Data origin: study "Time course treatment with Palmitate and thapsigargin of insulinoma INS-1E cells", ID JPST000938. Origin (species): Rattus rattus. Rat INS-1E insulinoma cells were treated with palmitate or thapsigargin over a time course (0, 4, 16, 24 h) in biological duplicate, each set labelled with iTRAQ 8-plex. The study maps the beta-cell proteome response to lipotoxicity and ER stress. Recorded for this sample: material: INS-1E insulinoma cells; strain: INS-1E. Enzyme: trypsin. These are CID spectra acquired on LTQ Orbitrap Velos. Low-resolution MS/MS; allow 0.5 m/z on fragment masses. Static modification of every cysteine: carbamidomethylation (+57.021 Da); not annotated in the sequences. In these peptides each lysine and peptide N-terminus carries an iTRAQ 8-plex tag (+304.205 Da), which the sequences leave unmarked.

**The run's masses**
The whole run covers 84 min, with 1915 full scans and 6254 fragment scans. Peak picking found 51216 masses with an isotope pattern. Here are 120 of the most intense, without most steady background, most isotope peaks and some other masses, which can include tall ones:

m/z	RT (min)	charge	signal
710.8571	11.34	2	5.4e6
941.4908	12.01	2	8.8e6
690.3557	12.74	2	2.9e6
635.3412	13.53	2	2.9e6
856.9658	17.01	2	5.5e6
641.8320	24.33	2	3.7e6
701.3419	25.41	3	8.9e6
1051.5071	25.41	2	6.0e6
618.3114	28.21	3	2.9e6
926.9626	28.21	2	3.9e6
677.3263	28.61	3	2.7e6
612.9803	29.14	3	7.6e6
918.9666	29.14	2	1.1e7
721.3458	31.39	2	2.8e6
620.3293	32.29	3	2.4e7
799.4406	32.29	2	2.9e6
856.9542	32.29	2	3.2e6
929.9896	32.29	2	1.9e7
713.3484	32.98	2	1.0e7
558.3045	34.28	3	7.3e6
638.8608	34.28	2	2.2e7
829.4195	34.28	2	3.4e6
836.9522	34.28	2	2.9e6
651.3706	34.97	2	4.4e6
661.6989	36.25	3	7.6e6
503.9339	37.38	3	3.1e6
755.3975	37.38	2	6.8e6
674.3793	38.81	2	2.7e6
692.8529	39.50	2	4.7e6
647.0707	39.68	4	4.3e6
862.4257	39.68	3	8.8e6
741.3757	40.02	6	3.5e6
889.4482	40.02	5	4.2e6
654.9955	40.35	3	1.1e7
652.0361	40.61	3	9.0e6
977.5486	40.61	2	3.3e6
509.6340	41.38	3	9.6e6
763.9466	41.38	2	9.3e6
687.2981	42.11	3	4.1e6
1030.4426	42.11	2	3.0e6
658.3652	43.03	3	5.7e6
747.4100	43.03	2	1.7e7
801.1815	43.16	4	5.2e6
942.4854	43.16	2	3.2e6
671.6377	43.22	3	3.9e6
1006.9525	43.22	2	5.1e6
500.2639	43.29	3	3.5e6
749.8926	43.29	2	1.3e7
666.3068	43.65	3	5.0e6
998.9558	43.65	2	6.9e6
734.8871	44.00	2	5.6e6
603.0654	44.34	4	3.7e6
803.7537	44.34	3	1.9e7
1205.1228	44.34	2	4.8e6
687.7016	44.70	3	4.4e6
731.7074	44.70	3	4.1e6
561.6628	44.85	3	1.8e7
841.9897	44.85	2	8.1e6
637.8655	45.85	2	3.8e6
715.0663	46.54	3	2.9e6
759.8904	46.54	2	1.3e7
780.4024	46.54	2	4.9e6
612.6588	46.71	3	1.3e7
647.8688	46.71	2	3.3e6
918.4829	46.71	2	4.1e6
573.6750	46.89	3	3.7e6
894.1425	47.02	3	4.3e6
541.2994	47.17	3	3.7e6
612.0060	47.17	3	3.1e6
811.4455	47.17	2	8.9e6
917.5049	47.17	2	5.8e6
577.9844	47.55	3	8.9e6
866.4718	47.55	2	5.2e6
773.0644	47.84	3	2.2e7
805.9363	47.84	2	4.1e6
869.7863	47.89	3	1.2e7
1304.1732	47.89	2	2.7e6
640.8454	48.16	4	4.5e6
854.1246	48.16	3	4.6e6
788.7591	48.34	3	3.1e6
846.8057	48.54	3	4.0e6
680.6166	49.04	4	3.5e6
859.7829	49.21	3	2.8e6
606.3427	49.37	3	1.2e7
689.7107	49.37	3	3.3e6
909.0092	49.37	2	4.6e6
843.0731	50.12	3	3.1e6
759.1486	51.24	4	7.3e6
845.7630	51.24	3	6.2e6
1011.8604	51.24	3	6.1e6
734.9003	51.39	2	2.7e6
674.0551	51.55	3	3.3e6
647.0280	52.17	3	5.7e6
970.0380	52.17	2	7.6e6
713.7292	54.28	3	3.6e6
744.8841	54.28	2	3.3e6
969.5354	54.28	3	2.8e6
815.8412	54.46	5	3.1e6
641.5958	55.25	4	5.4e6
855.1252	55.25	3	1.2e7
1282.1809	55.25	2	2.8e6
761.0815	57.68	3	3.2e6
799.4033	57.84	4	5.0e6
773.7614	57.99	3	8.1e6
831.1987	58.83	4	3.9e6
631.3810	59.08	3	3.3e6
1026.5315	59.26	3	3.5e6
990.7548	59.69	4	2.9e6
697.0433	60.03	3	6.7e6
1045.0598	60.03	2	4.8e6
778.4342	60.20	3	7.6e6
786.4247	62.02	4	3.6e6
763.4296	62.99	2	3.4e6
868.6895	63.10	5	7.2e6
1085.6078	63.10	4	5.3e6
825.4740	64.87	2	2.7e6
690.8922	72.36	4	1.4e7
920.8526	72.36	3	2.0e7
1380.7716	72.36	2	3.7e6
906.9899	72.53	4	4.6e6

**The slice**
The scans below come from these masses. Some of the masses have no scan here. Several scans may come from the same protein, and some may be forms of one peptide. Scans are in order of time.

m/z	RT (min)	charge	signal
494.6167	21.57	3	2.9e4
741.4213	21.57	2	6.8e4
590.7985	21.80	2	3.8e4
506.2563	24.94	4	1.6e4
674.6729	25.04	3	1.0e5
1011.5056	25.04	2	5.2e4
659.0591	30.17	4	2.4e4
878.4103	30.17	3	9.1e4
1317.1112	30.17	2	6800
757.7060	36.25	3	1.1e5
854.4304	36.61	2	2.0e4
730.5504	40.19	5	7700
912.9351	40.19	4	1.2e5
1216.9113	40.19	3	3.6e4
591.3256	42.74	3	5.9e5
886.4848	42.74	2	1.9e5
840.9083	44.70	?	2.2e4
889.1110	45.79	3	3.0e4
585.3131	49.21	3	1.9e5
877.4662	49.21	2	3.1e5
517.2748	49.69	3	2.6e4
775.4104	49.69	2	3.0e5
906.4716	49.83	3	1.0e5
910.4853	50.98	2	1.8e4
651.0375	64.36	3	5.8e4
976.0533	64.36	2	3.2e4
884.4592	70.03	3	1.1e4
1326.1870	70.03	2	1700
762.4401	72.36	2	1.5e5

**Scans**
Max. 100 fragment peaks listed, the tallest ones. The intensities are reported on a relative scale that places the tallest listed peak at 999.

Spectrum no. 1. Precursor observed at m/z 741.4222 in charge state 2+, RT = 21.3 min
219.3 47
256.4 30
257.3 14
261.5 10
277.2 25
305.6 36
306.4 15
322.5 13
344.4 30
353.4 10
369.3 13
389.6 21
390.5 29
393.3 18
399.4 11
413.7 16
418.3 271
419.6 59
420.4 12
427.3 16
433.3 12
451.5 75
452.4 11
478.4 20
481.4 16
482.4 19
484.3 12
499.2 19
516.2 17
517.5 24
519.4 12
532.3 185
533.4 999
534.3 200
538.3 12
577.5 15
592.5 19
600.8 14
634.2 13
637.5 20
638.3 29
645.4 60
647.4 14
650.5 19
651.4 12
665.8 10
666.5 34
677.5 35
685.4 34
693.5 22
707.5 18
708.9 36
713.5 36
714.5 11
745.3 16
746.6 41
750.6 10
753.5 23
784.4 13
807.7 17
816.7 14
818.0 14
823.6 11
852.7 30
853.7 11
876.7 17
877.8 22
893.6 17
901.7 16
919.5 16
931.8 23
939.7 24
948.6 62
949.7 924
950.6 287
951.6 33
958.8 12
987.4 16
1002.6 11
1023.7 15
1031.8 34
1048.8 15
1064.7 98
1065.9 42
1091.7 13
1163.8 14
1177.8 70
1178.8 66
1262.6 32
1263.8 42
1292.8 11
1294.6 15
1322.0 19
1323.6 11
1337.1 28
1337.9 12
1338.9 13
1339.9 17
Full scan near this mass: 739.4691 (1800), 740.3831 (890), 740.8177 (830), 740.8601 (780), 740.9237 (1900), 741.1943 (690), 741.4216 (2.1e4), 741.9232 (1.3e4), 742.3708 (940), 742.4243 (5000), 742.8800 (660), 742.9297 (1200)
Fragment annotation: 451.5 [y1 +K]; 666.5 [y3 +SQ]; 852.7 [y5 +DA]; 949.7 [y6 +P]; 1064.7 [y7 +D]; 418.3 [b1 +L]; 533.4 [b2 +D]; 1031.8 [b7]; 931.8 [y6-H2O]; 390.5 [a1]; 452.4 [y1 isotope]; 534.3 [b2 isotope]; 853.7 [y5 isotope]; 950.6 [y6 isotope]; 1065.9 [y7 isotope]
Putative peptide: LDPDASQK (probable)
Source protein: Treacher Collins Franceschetti syndrome 1, homolog (Predicted), isoform CRA_a (Tcof1_predicted, A6IXE0, Rattus norvegicus)

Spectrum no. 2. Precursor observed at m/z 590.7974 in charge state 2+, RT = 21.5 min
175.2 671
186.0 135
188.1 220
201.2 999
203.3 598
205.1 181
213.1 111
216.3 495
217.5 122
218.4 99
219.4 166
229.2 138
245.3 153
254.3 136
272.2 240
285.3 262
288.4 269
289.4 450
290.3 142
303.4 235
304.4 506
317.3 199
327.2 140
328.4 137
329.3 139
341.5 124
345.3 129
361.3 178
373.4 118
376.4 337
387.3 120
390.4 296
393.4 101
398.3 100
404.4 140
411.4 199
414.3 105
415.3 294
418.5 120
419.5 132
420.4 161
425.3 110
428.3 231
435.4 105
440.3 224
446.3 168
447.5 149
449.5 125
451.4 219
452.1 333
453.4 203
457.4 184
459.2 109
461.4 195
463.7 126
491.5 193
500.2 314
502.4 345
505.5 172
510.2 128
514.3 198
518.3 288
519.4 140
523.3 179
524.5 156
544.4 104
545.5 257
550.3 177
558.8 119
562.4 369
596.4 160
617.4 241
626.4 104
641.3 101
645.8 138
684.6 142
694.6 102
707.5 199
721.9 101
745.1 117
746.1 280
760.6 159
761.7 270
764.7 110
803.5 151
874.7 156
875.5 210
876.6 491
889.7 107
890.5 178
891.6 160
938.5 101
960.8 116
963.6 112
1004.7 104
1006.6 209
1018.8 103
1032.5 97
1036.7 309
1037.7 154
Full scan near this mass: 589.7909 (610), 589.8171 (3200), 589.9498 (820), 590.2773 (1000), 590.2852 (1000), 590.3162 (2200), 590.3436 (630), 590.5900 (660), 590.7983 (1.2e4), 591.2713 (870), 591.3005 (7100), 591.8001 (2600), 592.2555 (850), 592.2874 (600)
Fragment annotation: -
Putative peptide: not identified

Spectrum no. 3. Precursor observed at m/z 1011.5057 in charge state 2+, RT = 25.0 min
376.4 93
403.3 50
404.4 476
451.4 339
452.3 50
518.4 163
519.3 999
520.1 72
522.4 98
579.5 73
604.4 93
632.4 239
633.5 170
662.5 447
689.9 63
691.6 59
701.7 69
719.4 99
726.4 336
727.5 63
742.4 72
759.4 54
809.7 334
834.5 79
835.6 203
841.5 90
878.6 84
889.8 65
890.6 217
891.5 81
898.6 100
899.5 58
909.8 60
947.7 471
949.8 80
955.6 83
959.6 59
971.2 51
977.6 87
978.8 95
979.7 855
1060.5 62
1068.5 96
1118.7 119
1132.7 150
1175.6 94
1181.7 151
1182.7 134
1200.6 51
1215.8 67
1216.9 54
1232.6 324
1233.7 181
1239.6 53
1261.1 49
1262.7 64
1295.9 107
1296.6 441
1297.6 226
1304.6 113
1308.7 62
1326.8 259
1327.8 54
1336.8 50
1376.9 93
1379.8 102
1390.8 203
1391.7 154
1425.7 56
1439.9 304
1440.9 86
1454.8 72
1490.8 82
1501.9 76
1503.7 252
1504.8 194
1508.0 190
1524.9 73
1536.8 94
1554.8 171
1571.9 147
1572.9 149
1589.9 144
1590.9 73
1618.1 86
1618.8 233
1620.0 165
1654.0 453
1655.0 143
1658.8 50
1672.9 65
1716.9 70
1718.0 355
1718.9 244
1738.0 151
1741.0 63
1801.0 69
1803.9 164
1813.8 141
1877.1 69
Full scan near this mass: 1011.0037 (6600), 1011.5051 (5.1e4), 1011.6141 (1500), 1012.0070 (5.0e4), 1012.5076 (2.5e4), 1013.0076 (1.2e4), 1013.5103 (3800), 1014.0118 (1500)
Fragment annotation: 451.4 [y1 +K]; 522.4 [y2 +A]; 579.5 [y3 +G]; 726.4 [y4 +M[Oxidation]]; 841.5 [y5 +D]; 898.6 [y6 +G]; 1132.7 [y8 +SM[Oxidation]]; 1390.8 [y11 +SGN]; 1503.7 [y12 +I]; 1618.8 [y13 +D]; 809.7 [y13 2+]; 404.4 [b1 +V]; 519.3 [b2 +D]; 632.4 [b3 +I]; 719.4 [b4 +S]; 890.6 [b6 +GN]; 977.6 [b7 +S]; 1181.7 [b9 +M[Oxidation]G]; 1296.6 [b10 +D]; 1571.9 [b13 +M[Oxidation]GA]; 959.6 [b7-H2O]; 1425.7 [b11-H2O]; 1554.8 [b13-NH3]; 376.4 [a1]; 604.4 [a3]; 691.6 [a4]; 452.3 [y1 isotope]; 727.5 [y4 isotope]; 891.5 [b6 isotope]; 899.5 [y6 isotope]; 1182.7 [b9 isotope]; 1297.6 [b10 isotope]; 1391.7 [y11 isotope]; 1504.8 [y12 isotope]; 1572.9 [b13 isotope]; 1620.0 [y13 isotope]
Putative peptide: VDISGNSM[Oxidation]GDM[Oxidation]GAK (secure)
Source protein: Capping protein regulator and myosin 1 linker 1 (Carmil1, A0A8I6A2B1, Rattus norvegicus)

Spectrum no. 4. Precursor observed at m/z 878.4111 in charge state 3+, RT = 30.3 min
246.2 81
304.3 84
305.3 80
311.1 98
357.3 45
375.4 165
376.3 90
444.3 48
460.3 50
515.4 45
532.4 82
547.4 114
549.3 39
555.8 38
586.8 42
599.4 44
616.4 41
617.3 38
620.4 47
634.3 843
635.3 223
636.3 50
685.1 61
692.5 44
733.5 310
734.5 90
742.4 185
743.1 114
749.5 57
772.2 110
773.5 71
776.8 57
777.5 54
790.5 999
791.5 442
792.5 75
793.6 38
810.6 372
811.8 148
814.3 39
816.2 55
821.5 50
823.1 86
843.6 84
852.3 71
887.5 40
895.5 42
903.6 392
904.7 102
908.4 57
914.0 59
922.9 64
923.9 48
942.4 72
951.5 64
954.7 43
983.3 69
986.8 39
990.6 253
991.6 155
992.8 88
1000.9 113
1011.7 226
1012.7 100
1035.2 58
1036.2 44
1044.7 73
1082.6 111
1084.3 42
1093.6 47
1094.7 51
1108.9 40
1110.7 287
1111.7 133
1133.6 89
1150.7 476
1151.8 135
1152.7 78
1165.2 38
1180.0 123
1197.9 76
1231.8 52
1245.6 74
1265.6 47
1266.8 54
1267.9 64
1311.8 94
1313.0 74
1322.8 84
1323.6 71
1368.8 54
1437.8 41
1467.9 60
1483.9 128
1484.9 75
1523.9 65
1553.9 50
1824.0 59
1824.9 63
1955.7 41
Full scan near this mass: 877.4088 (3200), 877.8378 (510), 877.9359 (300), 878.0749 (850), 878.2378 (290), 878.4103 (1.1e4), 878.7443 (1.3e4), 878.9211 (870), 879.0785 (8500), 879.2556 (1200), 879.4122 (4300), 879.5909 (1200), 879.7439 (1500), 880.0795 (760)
Fragment annotation: 375.4 [y3 +EAR]; 547.4 [y5 +GD]; 634.3 [y6 +S]; 733.5 [y7 +V]; 790.5 [y8 +G]; 903.6 [y9 +L]; 990.6 [y10 +S]; 1150.7 [y11 +C]; 1265.6 [y12 +D]; 1322.8 [y13 +G]; 1523.9 [y15 +SN]; 1824.0 [y19]; 532.4 [b2 +AR]; 810.6 [b4 +YD]; 954.7 [b6 +SG]; 1011.7 [b7 +G]; 1110.7 [b8 +V]; 1197.9 [b9 +S]; 1311.8 [b10 +N]; 1368.8 [b11 +G]; 685.1 [b11 2+]; 1483.9 [b12 +D]; 742.4 [b12 2+]; 1000.9 [b17 2+]; 357.3 [y3-H2O]; 616.4 [y6-H2O]; 1133.6 [y11-NH3]; 515.4 [b2-NH3]; 1035.2 [b18-H2O 2+]; 635.3 [y6 isotope]; 734.5 [y7 isotope]; 791.5 [y8 isotope]; 811.8 [b4 isotope]; 904.7 [y9 isotope]; 991.6 [y10 isotope]; 1012.7 [b7 isotope]; 1111.7 [b8 isotope]; 1151.8 [y11 isotope]; 1323.6 [y13 isotope]; 1484.9 [b12 isotope]; 1824.9 [y19 isotope]
Putative peptide: ARYDSGGVSNGDCSLGVSGDEAR (secure)
Source protein: Phosphoinositide phospholipase C (Plcl2, F1M324, Rattus norvegicus)

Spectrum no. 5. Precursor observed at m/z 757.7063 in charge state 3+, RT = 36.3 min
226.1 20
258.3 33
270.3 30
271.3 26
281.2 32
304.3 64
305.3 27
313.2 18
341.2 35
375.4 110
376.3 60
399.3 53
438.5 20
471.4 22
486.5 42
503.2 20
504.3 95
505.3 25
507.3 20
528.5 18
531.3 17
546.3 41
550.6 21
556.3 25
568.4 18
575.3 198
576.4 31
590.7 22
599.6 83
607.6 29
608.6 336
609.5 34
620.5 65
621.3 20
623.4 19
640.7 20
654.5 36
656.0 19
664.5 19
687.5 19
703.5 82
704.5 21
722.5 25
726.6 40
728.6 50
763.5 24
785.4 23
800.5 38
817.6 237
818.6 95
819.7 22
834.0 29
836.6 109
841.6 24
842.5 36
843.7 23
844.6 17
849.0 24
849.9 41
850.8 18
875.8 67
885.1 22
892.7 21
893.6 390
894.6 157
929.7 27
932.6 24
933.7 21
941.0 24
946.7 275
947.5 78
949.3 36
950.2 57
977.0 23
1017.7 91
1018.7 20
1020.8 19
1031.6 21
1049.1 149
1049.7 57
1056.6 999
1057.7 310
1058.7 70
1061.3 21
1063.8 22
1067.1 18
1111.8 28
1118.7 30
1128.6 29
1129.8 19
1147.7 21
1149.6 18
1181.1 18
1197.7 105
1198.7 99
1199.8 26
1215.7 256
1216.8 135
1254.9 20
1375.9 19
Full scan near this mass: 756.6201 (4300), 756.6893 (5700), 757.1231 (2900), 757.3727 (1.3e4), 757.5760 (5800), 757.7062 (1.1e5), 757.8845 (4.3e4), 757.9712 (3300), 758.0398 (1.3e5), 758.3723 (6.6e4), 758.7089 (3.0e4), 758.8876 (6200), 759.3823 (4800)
Fragment annotation: 304.3 [y2 +ER]; 375.4 [y3 +A]; 504.3 [y4 +E]; 575.3 [y5 +A]; 703.5 [y6 +Q]; 817.6 [y7 +N]; 946.7 [y8 +E]; 1017.7 [y9 +A]; 1118.7 [y10 +T]; 1215.7 [y11 +P]; 608.6 [y11 2+]; 620.5 [b3 +TTL]; 836.6 [b5 +ES]; 893.6 [b6 +G]; 1056.6 [b7 +Y]; 1254.9 [b9 +PT]; 849.0 [b13 2+]; 1049.1 [b17 2+]; 486.5 [y4-H2O]; 800.5 [y7-NH3]; 1197.7 [y11-H2O]; 599.6 [y11-H2O 2+]; 505.3 [y4 isotope]; 576.4 [y5 isotope]; 621.3 [b3 isotope]; 704.5 [y6 isotope]; 894.6 [b6 isotope]; 947.5 [y8 isotope]; 1018.7 [y9 isotope]; 1057.7 [b7 isotope]; 1198.7 [y11-H2O isotope]; 1216.8 [y11 isotope]
Putative peptide: TTLESGYPTAENQAEAER (secure)
Source protein: mRNA export factor GLE1 (Gle1, Q4KLN4, Rattus norvegicus)

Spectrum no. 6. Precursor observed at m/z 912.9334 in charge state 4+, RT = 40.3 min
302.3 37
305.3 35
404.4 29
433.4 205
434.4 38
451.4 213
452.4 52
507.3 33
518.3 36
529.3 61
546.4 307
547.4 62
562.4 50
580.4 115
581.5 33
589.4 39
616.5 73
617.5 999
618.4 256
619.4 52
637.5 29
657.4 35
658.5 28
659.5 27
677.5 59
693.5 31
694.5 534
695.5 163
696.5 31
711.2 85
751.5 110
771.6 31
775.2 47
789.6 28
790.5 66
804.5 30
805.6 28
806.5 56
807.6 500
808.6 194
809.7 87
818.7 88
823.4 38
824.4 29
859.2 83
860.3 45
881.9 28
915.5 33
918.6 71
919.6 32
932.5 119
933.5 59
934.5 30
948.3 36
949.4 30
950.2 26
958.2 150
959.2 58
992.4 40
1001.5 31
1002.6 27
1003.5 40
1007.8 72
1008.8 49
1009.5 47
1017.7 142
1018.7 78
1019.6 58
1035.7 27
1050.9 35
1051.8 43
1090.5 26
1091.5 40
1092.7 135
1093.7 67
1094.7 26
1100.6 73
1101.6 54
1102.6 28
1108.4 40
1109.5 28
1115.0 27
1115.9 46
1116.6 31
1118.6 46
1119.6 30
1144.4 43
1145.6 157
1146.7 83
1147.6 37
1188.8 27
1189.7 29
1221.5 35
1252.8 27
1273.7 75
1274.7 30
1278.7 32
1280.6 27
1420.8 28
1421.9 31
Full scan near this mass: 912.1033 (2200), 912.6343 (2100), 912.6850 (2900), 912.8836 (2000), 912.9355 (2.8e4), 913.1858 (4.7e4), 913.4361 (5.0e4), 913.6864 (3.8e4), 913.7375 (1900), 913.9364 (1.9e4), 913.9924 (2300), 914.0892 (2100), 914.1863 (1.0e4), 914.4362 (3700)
Fragment annotation: 451.4 [y1 +K]; 580.4 [y2 +E]; 694.5 [y3 +N]; 807.6 [y4 +I]; 1035.7 [y6 +EV]; 1092.7 [y7 +G]; 1278.7 [y9 +GE]; 958.2 [y14 2+]; 1252.8 [y19 2+]; 433.4 [b1 +Q]; 546.4 [b2 +L]; 617.5 [b3 +A]; 771.6 [b5 +PG]; 918.6 [b6 +M[Oxidation]]; 1017.7 [b7 +V]; 1145.6 [b8 +Q]; 1273.7 [b9 +Q]; 1420.8 [b10 +M[Oxidation]]; 711.2 [b10 2+]; 818.7 [b12 2+ +QS]; 562.4 [y2-H2O]; 677.5 [y3-NH3]; 789.6 [y4-H2O]; 790.5 [y4-NH3]; 859.2 [b13-H2O 2+]; 452.4 [y1 isotope]; 547.4 [b2 isotope]; 581.5 [y2 isotope]; 618.4 [b3 isotope]; 695.5 [y3 isotope]; 808.6 [y4 isotope]; 919.6 [b6 isotope]; 1093.7 [y7 isotope]; 1146.7 [b8 isotope]; 1274.7 [b9 isotope]
Putative peptide: QLAPGM[Oxidation]VQQM[Oxidation]QSVCSDCNGEGEVINEK (secure)
Source protein: DnaJ homolog subfamily A member 2 (Dnaja2, O35824, Rattus norvegicus)

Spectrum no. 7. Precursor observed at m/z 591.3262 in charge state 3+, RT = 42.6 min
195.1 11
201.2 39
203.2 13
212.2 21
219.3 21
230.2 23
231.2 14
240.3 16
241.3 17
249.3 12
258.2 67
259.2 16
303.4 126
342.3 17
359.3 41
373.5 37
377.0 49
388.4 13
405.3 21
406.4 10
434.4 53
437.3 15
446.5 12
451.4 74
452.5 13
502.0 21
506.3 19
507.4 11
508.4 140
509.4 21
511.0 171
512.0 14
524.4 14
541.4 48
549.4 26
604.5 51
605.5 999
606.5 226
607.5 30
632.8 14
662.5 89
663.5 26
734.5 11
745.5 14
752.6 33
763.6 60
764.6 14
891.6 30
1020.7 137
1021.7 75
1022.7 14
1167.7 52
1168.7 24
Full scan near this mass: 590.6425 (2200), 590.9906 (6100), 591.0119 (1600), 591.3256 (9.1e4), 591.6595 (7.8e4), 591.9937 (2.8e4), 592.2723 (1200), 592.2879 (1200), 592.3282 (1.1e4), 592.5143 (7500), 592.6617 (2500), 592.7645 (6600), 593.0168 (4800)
Fragment annotation: 451.4 [y1 +K]; 508.4 [y2 +G]; 605.5 [y3 +P]; 303.4 [y3 2+]; 752.6 [y4 +F]; 377.0 [y4 2+]; 434.4 [b1 +E]; 549.4 [b2 +D]; 662.5 [b3 +I]; 763.6 [b4 +T]; 891.6 [b5 +Q]; 1020.7 [b6 +E]; 511.0 [b6 2+]; 1167.7 [b7 +F]; 502.0 [b6-H2O 2+]; 452.5 [y1 isotope]; 509.4 [y2 isotope]; 606.5 [y3 isotope]; 663.5 [b3 isotope]; 764.6 [b4 isotope]; 1021.7 [b6 isotope]; 1168.7 [b7 isotope]
Putative peptide: EDITQEFPGK (secure)
Source protein: Eukaryotic translation initiation factor 4 gamma 2 (Eif4g2, A0ABZ3NNC4, Rattus norvegicus)

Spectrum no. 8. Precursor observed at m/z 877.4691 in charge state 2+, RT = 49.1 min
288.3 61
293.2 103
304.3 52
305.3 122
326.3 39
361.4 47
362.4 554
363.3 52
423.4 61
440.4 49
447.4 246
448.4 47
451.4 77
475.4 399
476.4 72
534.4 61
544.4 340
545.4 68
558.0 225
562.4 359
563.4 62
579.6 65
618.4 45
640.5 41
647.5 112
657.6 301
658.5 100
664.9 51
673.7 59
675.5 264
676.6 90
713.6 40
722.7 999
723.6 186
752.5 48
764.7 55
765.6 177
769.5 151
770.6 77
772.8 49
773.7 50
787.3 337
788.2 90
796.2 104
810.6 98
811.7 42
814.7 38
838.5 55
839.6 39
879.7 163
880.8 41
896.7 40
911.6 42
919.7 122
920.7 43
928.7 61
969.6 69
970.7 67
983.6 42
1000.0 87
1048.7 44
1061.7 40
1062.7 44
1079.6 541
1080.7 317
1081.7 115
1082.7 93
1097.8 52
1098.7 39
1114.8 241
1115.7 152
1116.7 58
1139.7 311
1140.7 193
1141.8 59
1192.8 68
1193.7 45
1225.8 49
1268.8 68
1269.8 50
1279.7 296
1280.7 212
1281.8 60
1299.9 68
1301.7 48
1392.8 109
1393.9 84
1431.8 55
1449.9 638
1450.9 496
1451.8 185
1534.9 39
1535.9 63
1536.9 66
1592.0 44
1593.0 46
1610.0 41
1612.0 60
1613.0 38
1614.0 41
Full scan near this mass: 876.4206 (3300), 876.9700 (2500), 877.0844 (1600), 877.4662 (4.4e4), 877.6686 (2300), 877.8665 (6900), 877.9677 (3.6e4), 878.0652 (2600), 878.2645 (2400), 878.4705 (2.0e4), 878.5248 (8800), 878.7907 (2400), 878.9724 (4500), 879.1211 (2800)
Fragment annotation: 1079.6 [y9]; 1192.8 [y10 +I]; 1279.7 [y11 +S]; 1392.8 [y12 +L]; 362.4 [b1 +G]; 475.4 [b2 +L]; 562.4 [b3 +S]; 675.5 [b4 +I]; 928.7 [b6 +PR]; 1114.8 [b8 +AD]; 558.0 [b8 2+]; 722.7 [b11 2+ +TLD]; 787.3 [b12 2+ +E]; 293.2 [y2-H2O]; 544.4 [b3-H2O]; 657.6 [b4-H2O]; 911.6 [b6-NH3]; 447.4 [a2]; 534.4 [a3]; 647.5 [a4]; 363.3 [b1 isotope]; 476.4 [b2 isotope]; 563.4 [b3 isotope]; 658.5 [b4-H2O isotope]; 676.6 [b4 isotope]; 1080.7 [y9 isotope]; 1115.7 [b8 isotope]; 1193.7 [y10 isotope]; 1280.7 [y11 isotope]; 1393.9 [y12 isotope]
Putative peptide: GLSIPRADTLDEY (secure)
Source protein: U6 snRNA-associated Sm-like protein LSm1 (Lsm1, A0ABK0LWE5, Rattus norvegicus)

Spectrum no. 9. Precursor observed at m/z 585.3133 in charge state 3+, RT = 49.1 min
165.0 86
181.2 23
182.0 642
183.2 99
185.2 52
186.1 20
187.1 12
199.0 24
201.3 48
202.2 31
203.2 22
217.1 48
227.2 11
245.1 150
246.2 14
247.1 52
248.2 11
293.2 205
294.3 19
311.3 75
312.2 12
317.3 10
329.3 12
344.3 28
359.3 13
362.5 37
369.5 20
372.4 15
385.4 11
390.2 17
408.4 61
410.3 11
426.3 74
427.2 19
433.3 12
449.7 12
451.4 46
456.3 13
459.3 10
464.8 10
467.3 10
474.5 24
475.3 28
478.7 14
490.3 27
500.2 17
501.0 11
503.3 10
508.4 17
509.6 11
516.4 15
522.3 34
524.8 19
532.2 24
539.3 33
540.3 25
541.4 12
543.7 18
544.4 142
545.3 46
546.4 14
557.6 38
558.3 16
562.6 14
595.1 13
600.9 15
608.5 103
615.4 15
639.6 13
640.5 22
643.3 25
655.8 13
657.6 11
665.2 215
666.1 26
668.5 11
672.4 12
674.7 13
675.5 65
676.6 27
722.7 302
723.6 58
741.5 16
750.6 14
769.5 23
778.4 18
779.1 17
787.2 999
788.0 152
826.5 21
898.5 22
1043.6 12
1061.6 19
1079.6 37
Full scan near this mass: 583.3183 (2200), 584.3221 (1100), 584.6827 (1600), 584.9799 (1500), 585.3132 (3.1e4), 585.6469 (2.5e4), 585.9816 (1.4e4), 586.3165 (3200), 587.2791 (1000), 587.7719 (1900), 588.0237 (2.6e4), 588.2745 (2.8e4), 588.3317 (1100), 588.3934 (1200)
Same neutral mass as scan 8, at another charge and at about the same time. Recurring here: that scan's b1, b2, b4, b11 2+, b12 2+ and y9.
Fragment annotation: 182.0 [y1 +Y]; 311.3 [y2 +E]; 426.3 [y3 +D]; 539.3 [y4 +L]; 826.5 [y7 +ADT]; 1079.6 [y9 +PR]; 362.5 [b1 +G]; 475.3 [b2 +L]; 675.5 [b4 +SI]; 608.5 [b9 2+]; 665.2 [b10 2+ +L]; 722.7 [b11 2+ +D]; 787.2 [b12 2+ +E]; 293.2 [y2-H2O]; 544.4 [b3-H2O]; 427.2 [y3 isotope]; 545.3 [b3-H2O isotope]; 676.6 [b4 isotope]
Putative peptide: GLSIPRADTLDEY (secure)
Source protein: U6 snRNA-associated Sm-like protein LSm1 (Lsm1, A0ABK0LWE5, Rattus norvegicus)

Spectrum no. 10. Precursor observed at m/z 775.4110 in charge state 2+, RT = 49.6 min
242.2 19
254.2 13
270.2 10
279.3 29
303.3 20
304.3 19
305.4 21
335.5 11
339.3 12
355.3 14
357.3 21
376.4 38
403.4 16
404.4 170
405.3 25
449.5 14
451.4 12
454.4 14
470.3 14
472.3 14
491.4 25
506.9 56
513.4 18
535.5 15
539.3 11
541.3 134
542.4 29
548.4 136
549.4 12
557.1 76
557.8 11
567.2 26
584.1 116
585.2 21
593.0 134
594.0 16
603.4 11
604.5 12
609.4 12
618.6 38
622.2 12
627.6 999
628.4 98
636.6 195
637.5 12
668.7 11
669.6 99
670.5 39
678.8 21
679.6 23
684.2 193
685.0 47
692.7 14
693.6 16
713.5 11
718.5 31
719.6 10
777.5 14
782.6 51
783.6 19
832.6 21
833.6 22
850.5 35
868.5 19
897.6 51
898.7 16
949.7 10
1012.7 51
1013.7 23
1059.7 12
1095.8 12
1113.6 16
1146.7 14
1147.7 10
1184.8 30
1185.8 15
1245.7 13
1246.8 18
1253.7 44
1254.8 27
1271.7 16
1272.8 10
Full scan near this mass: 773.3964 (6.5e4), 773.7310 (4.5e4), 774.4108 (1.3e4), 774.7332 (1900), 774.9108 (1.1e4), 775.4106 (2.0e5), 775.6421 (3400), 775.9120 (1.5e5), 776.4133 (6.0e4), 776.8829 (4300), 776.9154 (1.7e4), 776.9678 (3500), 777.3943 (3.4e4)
Fragment annotation: 279.3 [y2 +IF]; 404.4 [b1 +V]; 541.3 [b2 +H]; 669.6 [b3 +Q]; 782.6 [b4 +L]; 897.6 [b5 +D]; 1012.7 [b6 +D]; 506.9 [b6 2+]; 1184.8 [b8 +TA]; 593.0 [b8 2+]; 636.6 [b9 2+ +S]; 548.4 [b7-H2O 2+]; 584.1 [b8-H2O 2+]; 1253.7 [b9-H2O]; 627.6 [b9-H2O 2+]; 684.2 [b10-H2O 2+]; 376.4 [a1]; 405.3 [b1 isotope]; 542.4 [b2 isotope]; 670.5 [b3 isotope]; 783.6 [b4 isotope]; 898.7 [b5 isotope]; 1013.7 [b6 isotope]; 1185.8 [b8 isotope]
Putative peptide: VHQLDDTASIF (secure)
Source protein: Cyclin-dependent kinase 18 (Cdk18, O35832, Rattus norvegicus)

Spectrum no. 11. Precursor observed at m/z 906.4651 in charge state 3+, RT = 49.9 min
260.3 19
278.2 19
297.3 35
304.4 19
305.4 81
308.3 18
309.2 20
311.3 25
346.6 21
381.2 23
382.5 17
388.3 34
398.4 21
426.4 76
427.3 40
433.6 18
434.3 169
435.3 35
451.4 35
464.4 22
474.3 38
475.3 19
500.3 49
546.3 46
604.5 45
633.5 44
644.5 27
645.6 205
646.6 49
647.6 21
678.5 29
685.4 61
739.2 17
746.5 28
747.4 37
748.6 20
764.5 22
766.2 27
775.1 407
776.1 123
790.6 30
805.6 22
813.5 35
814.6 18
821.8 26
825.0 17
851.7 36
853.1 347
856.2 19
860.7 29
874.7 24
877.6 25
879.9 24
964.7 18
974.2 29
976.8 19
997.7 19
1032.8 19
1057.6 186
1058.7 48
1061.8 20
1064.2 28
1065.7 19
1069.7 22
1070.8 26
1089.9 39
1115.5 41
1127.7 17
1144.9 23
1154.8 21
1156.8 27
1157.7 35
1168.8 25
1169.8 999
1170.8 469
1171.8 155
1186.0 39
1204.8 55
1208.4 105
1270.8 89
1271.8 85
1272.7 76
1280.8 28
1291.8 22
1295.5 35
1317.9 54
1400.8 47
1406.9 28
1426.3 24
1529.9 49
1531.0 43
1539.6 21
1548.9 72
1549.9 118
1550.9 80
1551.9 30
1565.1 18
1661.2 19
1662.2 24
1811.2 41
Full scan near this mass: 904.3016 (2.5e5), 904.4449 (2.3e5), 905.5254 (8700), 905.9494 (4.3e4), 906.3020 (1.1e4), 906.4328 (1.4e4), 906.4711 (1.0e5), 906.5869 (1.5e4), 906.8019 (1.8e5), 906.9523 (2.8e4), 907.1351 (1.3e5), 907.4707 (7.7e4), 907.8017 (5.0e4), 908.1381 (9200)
Fragment annotation: 464.4 [y3 +W[Dioxidation]AR]; 1057.6 [y8]; 1156.8 [y9 +V]; 1548.9 [y13]; 775.1 [y13 2+]; 645.6 [b4]; 813.5 [b6 +PA]; 1070.8 [b8 +QE]; 1169.8 [b9 +V]; 646.6 [b4 isotope]; 814.6 [b6 isotope]; 1058.7 [y8 isotope]; 1170.8 [b9 isotope]
Putative peptide: GAIVPAQEVPPPTVPMDYSW[Dioxidation]AR (outside chance)
Source protein: ATP-citrate synthase (Acly, P16638, Rattus norvegicus), if the peptide is right

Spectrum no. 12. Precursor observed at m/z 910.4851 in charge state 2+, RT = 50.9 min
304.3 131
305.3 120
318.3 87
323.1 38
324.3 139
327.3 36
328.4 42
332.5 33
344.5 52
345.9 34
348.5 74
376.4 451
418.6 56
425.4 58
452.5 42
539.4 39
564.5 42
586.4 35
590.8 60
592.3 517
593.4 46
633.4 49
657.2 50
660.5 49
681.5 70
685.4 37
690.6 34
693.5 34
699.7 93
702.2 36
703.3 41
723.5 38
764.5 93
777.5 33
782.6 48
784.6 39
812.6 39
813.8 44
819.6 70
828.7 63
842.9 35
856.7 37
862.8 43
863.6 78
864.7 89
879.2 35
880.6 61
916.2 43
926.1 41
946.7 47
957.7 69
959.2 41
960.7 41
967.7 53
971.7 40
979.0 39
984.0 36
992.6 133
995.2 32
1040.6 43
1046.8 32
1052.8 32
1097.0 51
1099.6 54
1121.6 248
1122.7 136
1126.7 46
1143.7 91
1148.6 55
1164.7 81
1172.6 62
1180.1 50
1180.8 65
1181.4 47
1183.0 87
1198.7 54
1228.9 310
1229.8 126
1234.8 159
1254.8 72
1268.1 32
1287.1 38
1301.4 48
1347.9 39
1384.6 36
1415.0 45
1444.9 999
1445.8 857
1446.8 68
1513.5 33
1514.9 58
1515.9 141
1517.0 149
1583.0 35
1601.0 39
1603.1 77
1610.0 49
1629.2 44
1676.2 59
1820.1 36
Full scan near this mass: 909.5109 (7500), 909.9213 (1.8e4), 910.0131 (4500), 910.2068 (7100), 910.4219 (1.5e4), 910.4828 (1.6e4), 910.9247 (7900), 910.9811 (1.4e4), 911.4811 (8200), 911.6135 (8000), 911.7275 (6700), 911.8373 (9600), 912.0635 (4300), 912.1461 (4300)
Fragment annotation: 592.3 [y5]; 764.5 [y7 +GD]; 863.6 [y8 +V]; 992.6 [y9 +E]; 1121.6 [y10 +E]; 1234.8 [y11 +I]; 1347.9 [y12 +L]; 1444.9 [y13 +P]; 376.4 [b1 +A]; 699.7 [b4 +PLI]; 828.7 [b5 +E]; 957.7 [b6 +E]; 1228.9 [b9 +VGD]; 318.3 [y2-NH3]; 681.5 [b4-H2O]; 348.5 [a1]; 593.4 [y5 isotope]; 1122.7 [y10 isotope]; 1229.8 [b9 isotope]; 1445.8 [y13 isotope]
Putative peptide: APLIEEVGDSGLCR (probable)
Source protein: Protein SHQ1 homolog (Shq1, B4F784, Rattus norvegicus)

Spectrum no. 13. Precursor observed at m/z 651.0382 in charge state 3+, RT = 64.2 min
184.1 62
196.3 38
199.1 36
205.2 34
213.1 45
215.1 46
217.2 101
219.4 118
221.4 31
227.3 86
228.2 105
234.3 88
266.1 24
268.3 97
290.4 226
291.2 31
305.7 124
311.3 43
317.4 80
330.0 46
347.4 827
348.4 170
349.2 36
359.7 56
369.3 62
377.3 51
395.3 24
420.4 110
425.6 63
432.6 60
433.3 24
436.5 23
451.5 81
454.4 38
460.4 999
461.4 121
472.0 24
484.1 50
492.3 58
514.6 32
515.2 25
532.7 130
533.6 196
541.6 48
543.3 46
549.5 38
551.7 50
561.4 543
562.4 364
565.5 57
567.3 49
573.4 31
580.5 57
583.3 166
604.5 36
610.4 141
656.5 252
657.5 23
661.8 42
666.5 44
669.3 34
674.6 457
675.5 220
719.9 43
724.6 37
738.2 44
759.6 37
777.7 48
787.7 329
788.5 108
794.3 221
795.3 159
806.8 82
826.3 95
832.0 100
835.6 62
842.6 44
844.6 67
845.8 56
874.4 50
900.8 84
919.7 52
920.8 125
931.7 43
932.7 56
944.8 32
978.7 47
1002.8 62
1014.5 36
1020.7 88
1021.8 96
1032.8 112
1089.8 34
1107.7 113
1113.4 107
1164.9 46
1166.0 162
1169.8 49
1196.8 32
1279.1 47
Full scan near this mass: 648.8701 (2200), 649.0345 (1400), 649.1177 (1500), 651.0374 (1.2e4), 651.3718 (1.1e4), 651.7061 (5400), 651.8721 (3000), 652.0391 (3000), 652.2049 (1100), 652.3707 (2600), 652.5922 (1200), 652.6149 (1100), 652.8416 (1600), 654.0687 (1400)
Fragment annotation: 290.4 [y2 +DR]; 347.4 [y3 +G]; 460.4 [y4 +I]; 561.4 [y5 +T]; 674.6 [y6 +L]; 787.7 [y7 +L]; 844.6 [y8 +G]; 931.7 [y9 +S]; 1032.8 [y10 +T]; 420.4 [b1 +D]; 533.6 [b2 +L]; 919.7 [b6]; 1020.7 [b7 +T]; 1164.9 [b9 +SG]; 583.3 [b9 2+]; 832.0 [b14 2+]; 656.5 [y6-H2O]; 1002.8 [b7-H2O]; 794.3 [b13-H2O 2+]; 461.4 [y4 isotope]; 657.5 [y6-H2O isotope]; 675.5 [y6 isotope]; 788.5 [y7 isotope]
Putative peptide: DLVSSLTSGLLTIGDR (secure)
Source protein: ATP-citrate synthase (Acly, P16638, Rattus norvegicus)

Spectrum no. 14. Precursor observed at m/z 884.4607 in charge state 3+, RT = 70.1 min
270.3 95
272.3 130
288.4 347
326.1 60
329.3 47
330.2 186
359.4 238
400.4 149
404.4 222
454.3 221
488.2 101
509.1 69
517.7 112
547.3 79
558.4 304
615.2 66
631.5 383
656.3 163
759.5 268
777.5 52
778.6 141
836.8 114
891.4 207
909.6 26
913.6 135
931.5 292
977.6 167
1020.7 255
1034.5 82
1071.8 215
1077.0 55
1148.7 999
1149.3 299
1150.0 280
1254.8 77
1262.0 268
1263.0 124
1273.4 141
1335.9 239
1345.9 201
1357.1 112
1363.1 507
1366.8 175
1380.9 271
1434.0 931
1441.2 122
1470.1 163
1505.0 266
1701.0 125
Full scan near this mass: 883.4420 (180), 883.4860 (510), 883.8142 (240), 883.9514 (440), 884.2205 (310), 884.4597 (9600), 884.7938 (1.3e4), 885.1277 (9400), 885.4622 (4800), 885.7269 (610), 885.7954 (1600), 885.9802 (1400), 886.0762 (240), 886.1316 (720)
Fragment annotation: 288.4 [y2 +LR]; 359.4 [y3 +A]; 488.2 [y4 +E]; 777.5 [y6 +CE]; 547.3 [b2 +LE]; 977.6 [b5 +W[Dioxidation]VL]; 1034.5 [b6 +G]; 1148.7 [b7 +N]; 1262.0 [b8 +I]; 631.5 [b8 2+]; 1363.1 [b9 +T]; 1434.0 [b10 +A]; 1505.0 [b11 +A]; 270.3 [y2-H2O]; 759.5 [y6-H2O]; 1345.9 [b9-NH3]; 836.8 [a4]; 1263.0 [b8 isotope]
Putative peptide: LEW[Dioxidation]VLGNITAAQELCEEALR (probable)
Source protein: Pre-mRNA-processing factor 6 (Prpf6, A1A5S1, Rattus norvegicus)

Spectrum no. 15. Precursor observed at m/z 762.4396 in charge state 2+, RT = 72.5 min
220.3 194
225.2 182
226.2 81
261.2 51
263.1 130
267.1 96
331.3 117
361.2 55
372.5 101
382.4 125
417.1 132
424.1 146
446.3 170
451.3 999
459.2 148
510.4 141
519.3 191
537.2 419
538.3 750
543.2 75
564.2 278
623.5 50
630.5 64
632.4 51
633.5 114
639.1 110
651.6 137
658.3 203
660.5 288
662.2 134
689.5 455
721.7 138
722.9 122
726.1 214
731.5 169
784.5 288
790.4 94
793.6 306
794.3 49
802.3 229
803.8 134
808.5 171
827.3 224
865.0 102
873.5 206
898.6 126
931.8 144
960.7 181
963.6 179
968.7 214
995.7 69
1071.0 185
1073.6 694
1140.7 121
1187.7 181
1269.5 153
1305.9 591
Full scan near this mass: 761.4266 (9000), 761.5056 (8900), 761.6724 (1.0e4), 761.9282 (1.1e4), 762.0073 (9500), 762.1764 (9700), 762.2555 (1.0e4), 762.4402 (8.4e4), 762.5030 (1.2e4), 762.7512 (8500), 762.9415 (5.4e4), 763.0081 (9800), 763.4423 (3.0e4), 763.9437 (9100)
Fragment annotation: 451.3 [y1 +K]; 564.2 [y2 +I]; 651.6 [y3 +S]; 793.6 [y5 +AA]; 660.5 [b3 +M[Oxidation]AH]; 731.5 [b4 +A]; 802.3 [b5 +A]; 873.5 [b6 +A]; 1073.6 [b8 +SI]; 633.5 [y3-H2O]; 784.5 [b5-H2O]; 632.4 [a3]; 424.1 [a1 or y6-H2O 2+]; 537.2 [y8 2+ or b8 2+]
Putative peptide: M[Oxidation]AHAAASIK (probable)
Source protein: Ankyrin 2 (Ank2, A0A0G2KAS9, Rattus norvegicus)

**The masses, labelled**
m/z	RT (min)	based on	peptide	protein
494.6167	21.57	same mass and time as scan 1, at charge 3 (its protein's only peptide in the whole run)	LDPDASQK	Treacher Collins Franceschetti syndrome 1, homolog (Predicted), isoform CRA_a (A6IXE0) (rests on one peptide)
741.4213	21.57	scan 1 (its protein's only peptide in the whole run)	LDPDASQK	Treacher Collins Franceschetti syndrome 1, homolog (Predicted), isoform CRA_a (A6IXE0) (rests on one peptide)
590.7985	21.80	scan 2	unassigned	-
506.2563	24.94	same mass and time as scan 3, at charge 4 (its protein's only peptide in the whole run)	VDISGNSM[Oxidation]GDM[Oxidation]GAK	Carmil1 (rests on one peptide)
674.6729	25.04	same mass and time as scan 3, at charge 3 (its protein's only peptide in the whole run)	VDISGNSM[Oxidation]GDM[Oxidation]GAK	Carmil1 (rests on one peptide)
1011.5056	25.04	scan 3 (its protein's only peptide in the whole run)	VDISGNSM[Oxidation]GDM[Oxidation]GAK	Carmil1 (rests on one peptide)
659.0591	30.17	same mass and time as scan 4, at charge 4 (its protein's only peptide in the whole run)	ARYDSGGVSNGDCSLGVSGDEAR	Plcl2 (rests on one peptide)
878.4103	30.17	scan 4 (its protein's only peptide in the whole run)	ARYDSGGVSNGDCSLGVSGDEAR	Plcl2 (rests on one peptide)
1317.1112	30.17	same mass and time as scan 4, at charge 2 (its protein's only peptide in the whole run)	ARYDSGGVSNGDCSLGVSGDEAR	Plcl2 (rests on one peptide)
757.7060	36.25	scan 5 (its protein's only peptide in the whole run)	TTLESGYPTAENQAEAER	Gle1 (rests on one peptide)
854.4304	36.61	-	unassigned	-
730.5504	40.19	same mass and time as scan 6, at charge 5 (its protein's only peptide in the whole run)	QLAPGM[Oxidation]VQQM[Oxidation]QSVCSDCNGEGEVINEK	Dnaja2 (rests on one peptide)
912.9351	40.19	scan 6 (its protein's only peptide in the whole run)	QLAPGM[Oxidation]VQQM[Oxidation]QSVCSDCNGEGEVINEK	Dnaja2 (rests on one peptide)
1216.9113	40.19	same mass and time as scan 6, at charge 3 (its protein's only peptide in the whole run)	QLAPGM[Oxidation]VQQM[Oxidation]QSVCSDCNGEGEVINEK	Dnaja2 (rests on one peptide)
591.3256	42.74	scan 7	EDITQEFPGK	Eif4g2
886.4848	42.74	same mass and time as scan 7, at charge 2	EDITQEFPGK	Eif4g2
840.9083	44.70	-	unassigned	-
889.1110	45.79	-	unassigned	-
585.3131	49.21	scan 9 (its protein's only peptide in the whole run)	GLSIPRADTLDEY	Lsm1 (rests on one peptide)
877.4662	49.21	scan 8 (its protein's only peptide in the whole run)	GLSIPRADTLDEY	Lsm1 (rests on one peptide)
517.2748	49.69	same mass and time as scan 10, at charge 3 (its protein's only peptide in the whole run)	VHQLDDTASIF	Cdk18 (rests on one peptide)
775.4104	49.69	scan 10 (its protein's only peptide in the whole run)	VHQLDDTASIF	Cdk18 (rests on one peptide)
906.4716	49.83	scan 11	GAIVPAQEVPPPTVPMDYSW[Dioxidation]AR (only a guess)	Acly, if the peptide is right
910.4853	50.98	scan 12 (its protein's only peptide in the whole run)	APLIEEVGDSGLCR	Shq1 (rests on one peptide)
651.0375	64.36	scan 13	DLVSSLTSGLLTIGDR	Acly
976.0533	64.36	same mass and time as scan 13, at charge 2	DLVSSLTSGLLTIGDR	Acly
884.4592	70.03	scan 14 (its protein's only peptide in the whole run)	LEW[Dioxidation]VLGNITAAQELCEEALR	Prpf6 (rests on one peptide)
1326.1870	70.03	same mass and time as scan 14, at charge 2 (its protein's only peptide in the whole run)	LEW[Dioxidation]VLGNITAAQELCEEALR	Prpf6 (rests on one peptide)
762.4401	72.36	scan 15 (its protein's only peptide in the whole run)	M[Oxidation]AHAAASIK	Ank2 (rests on one peptide)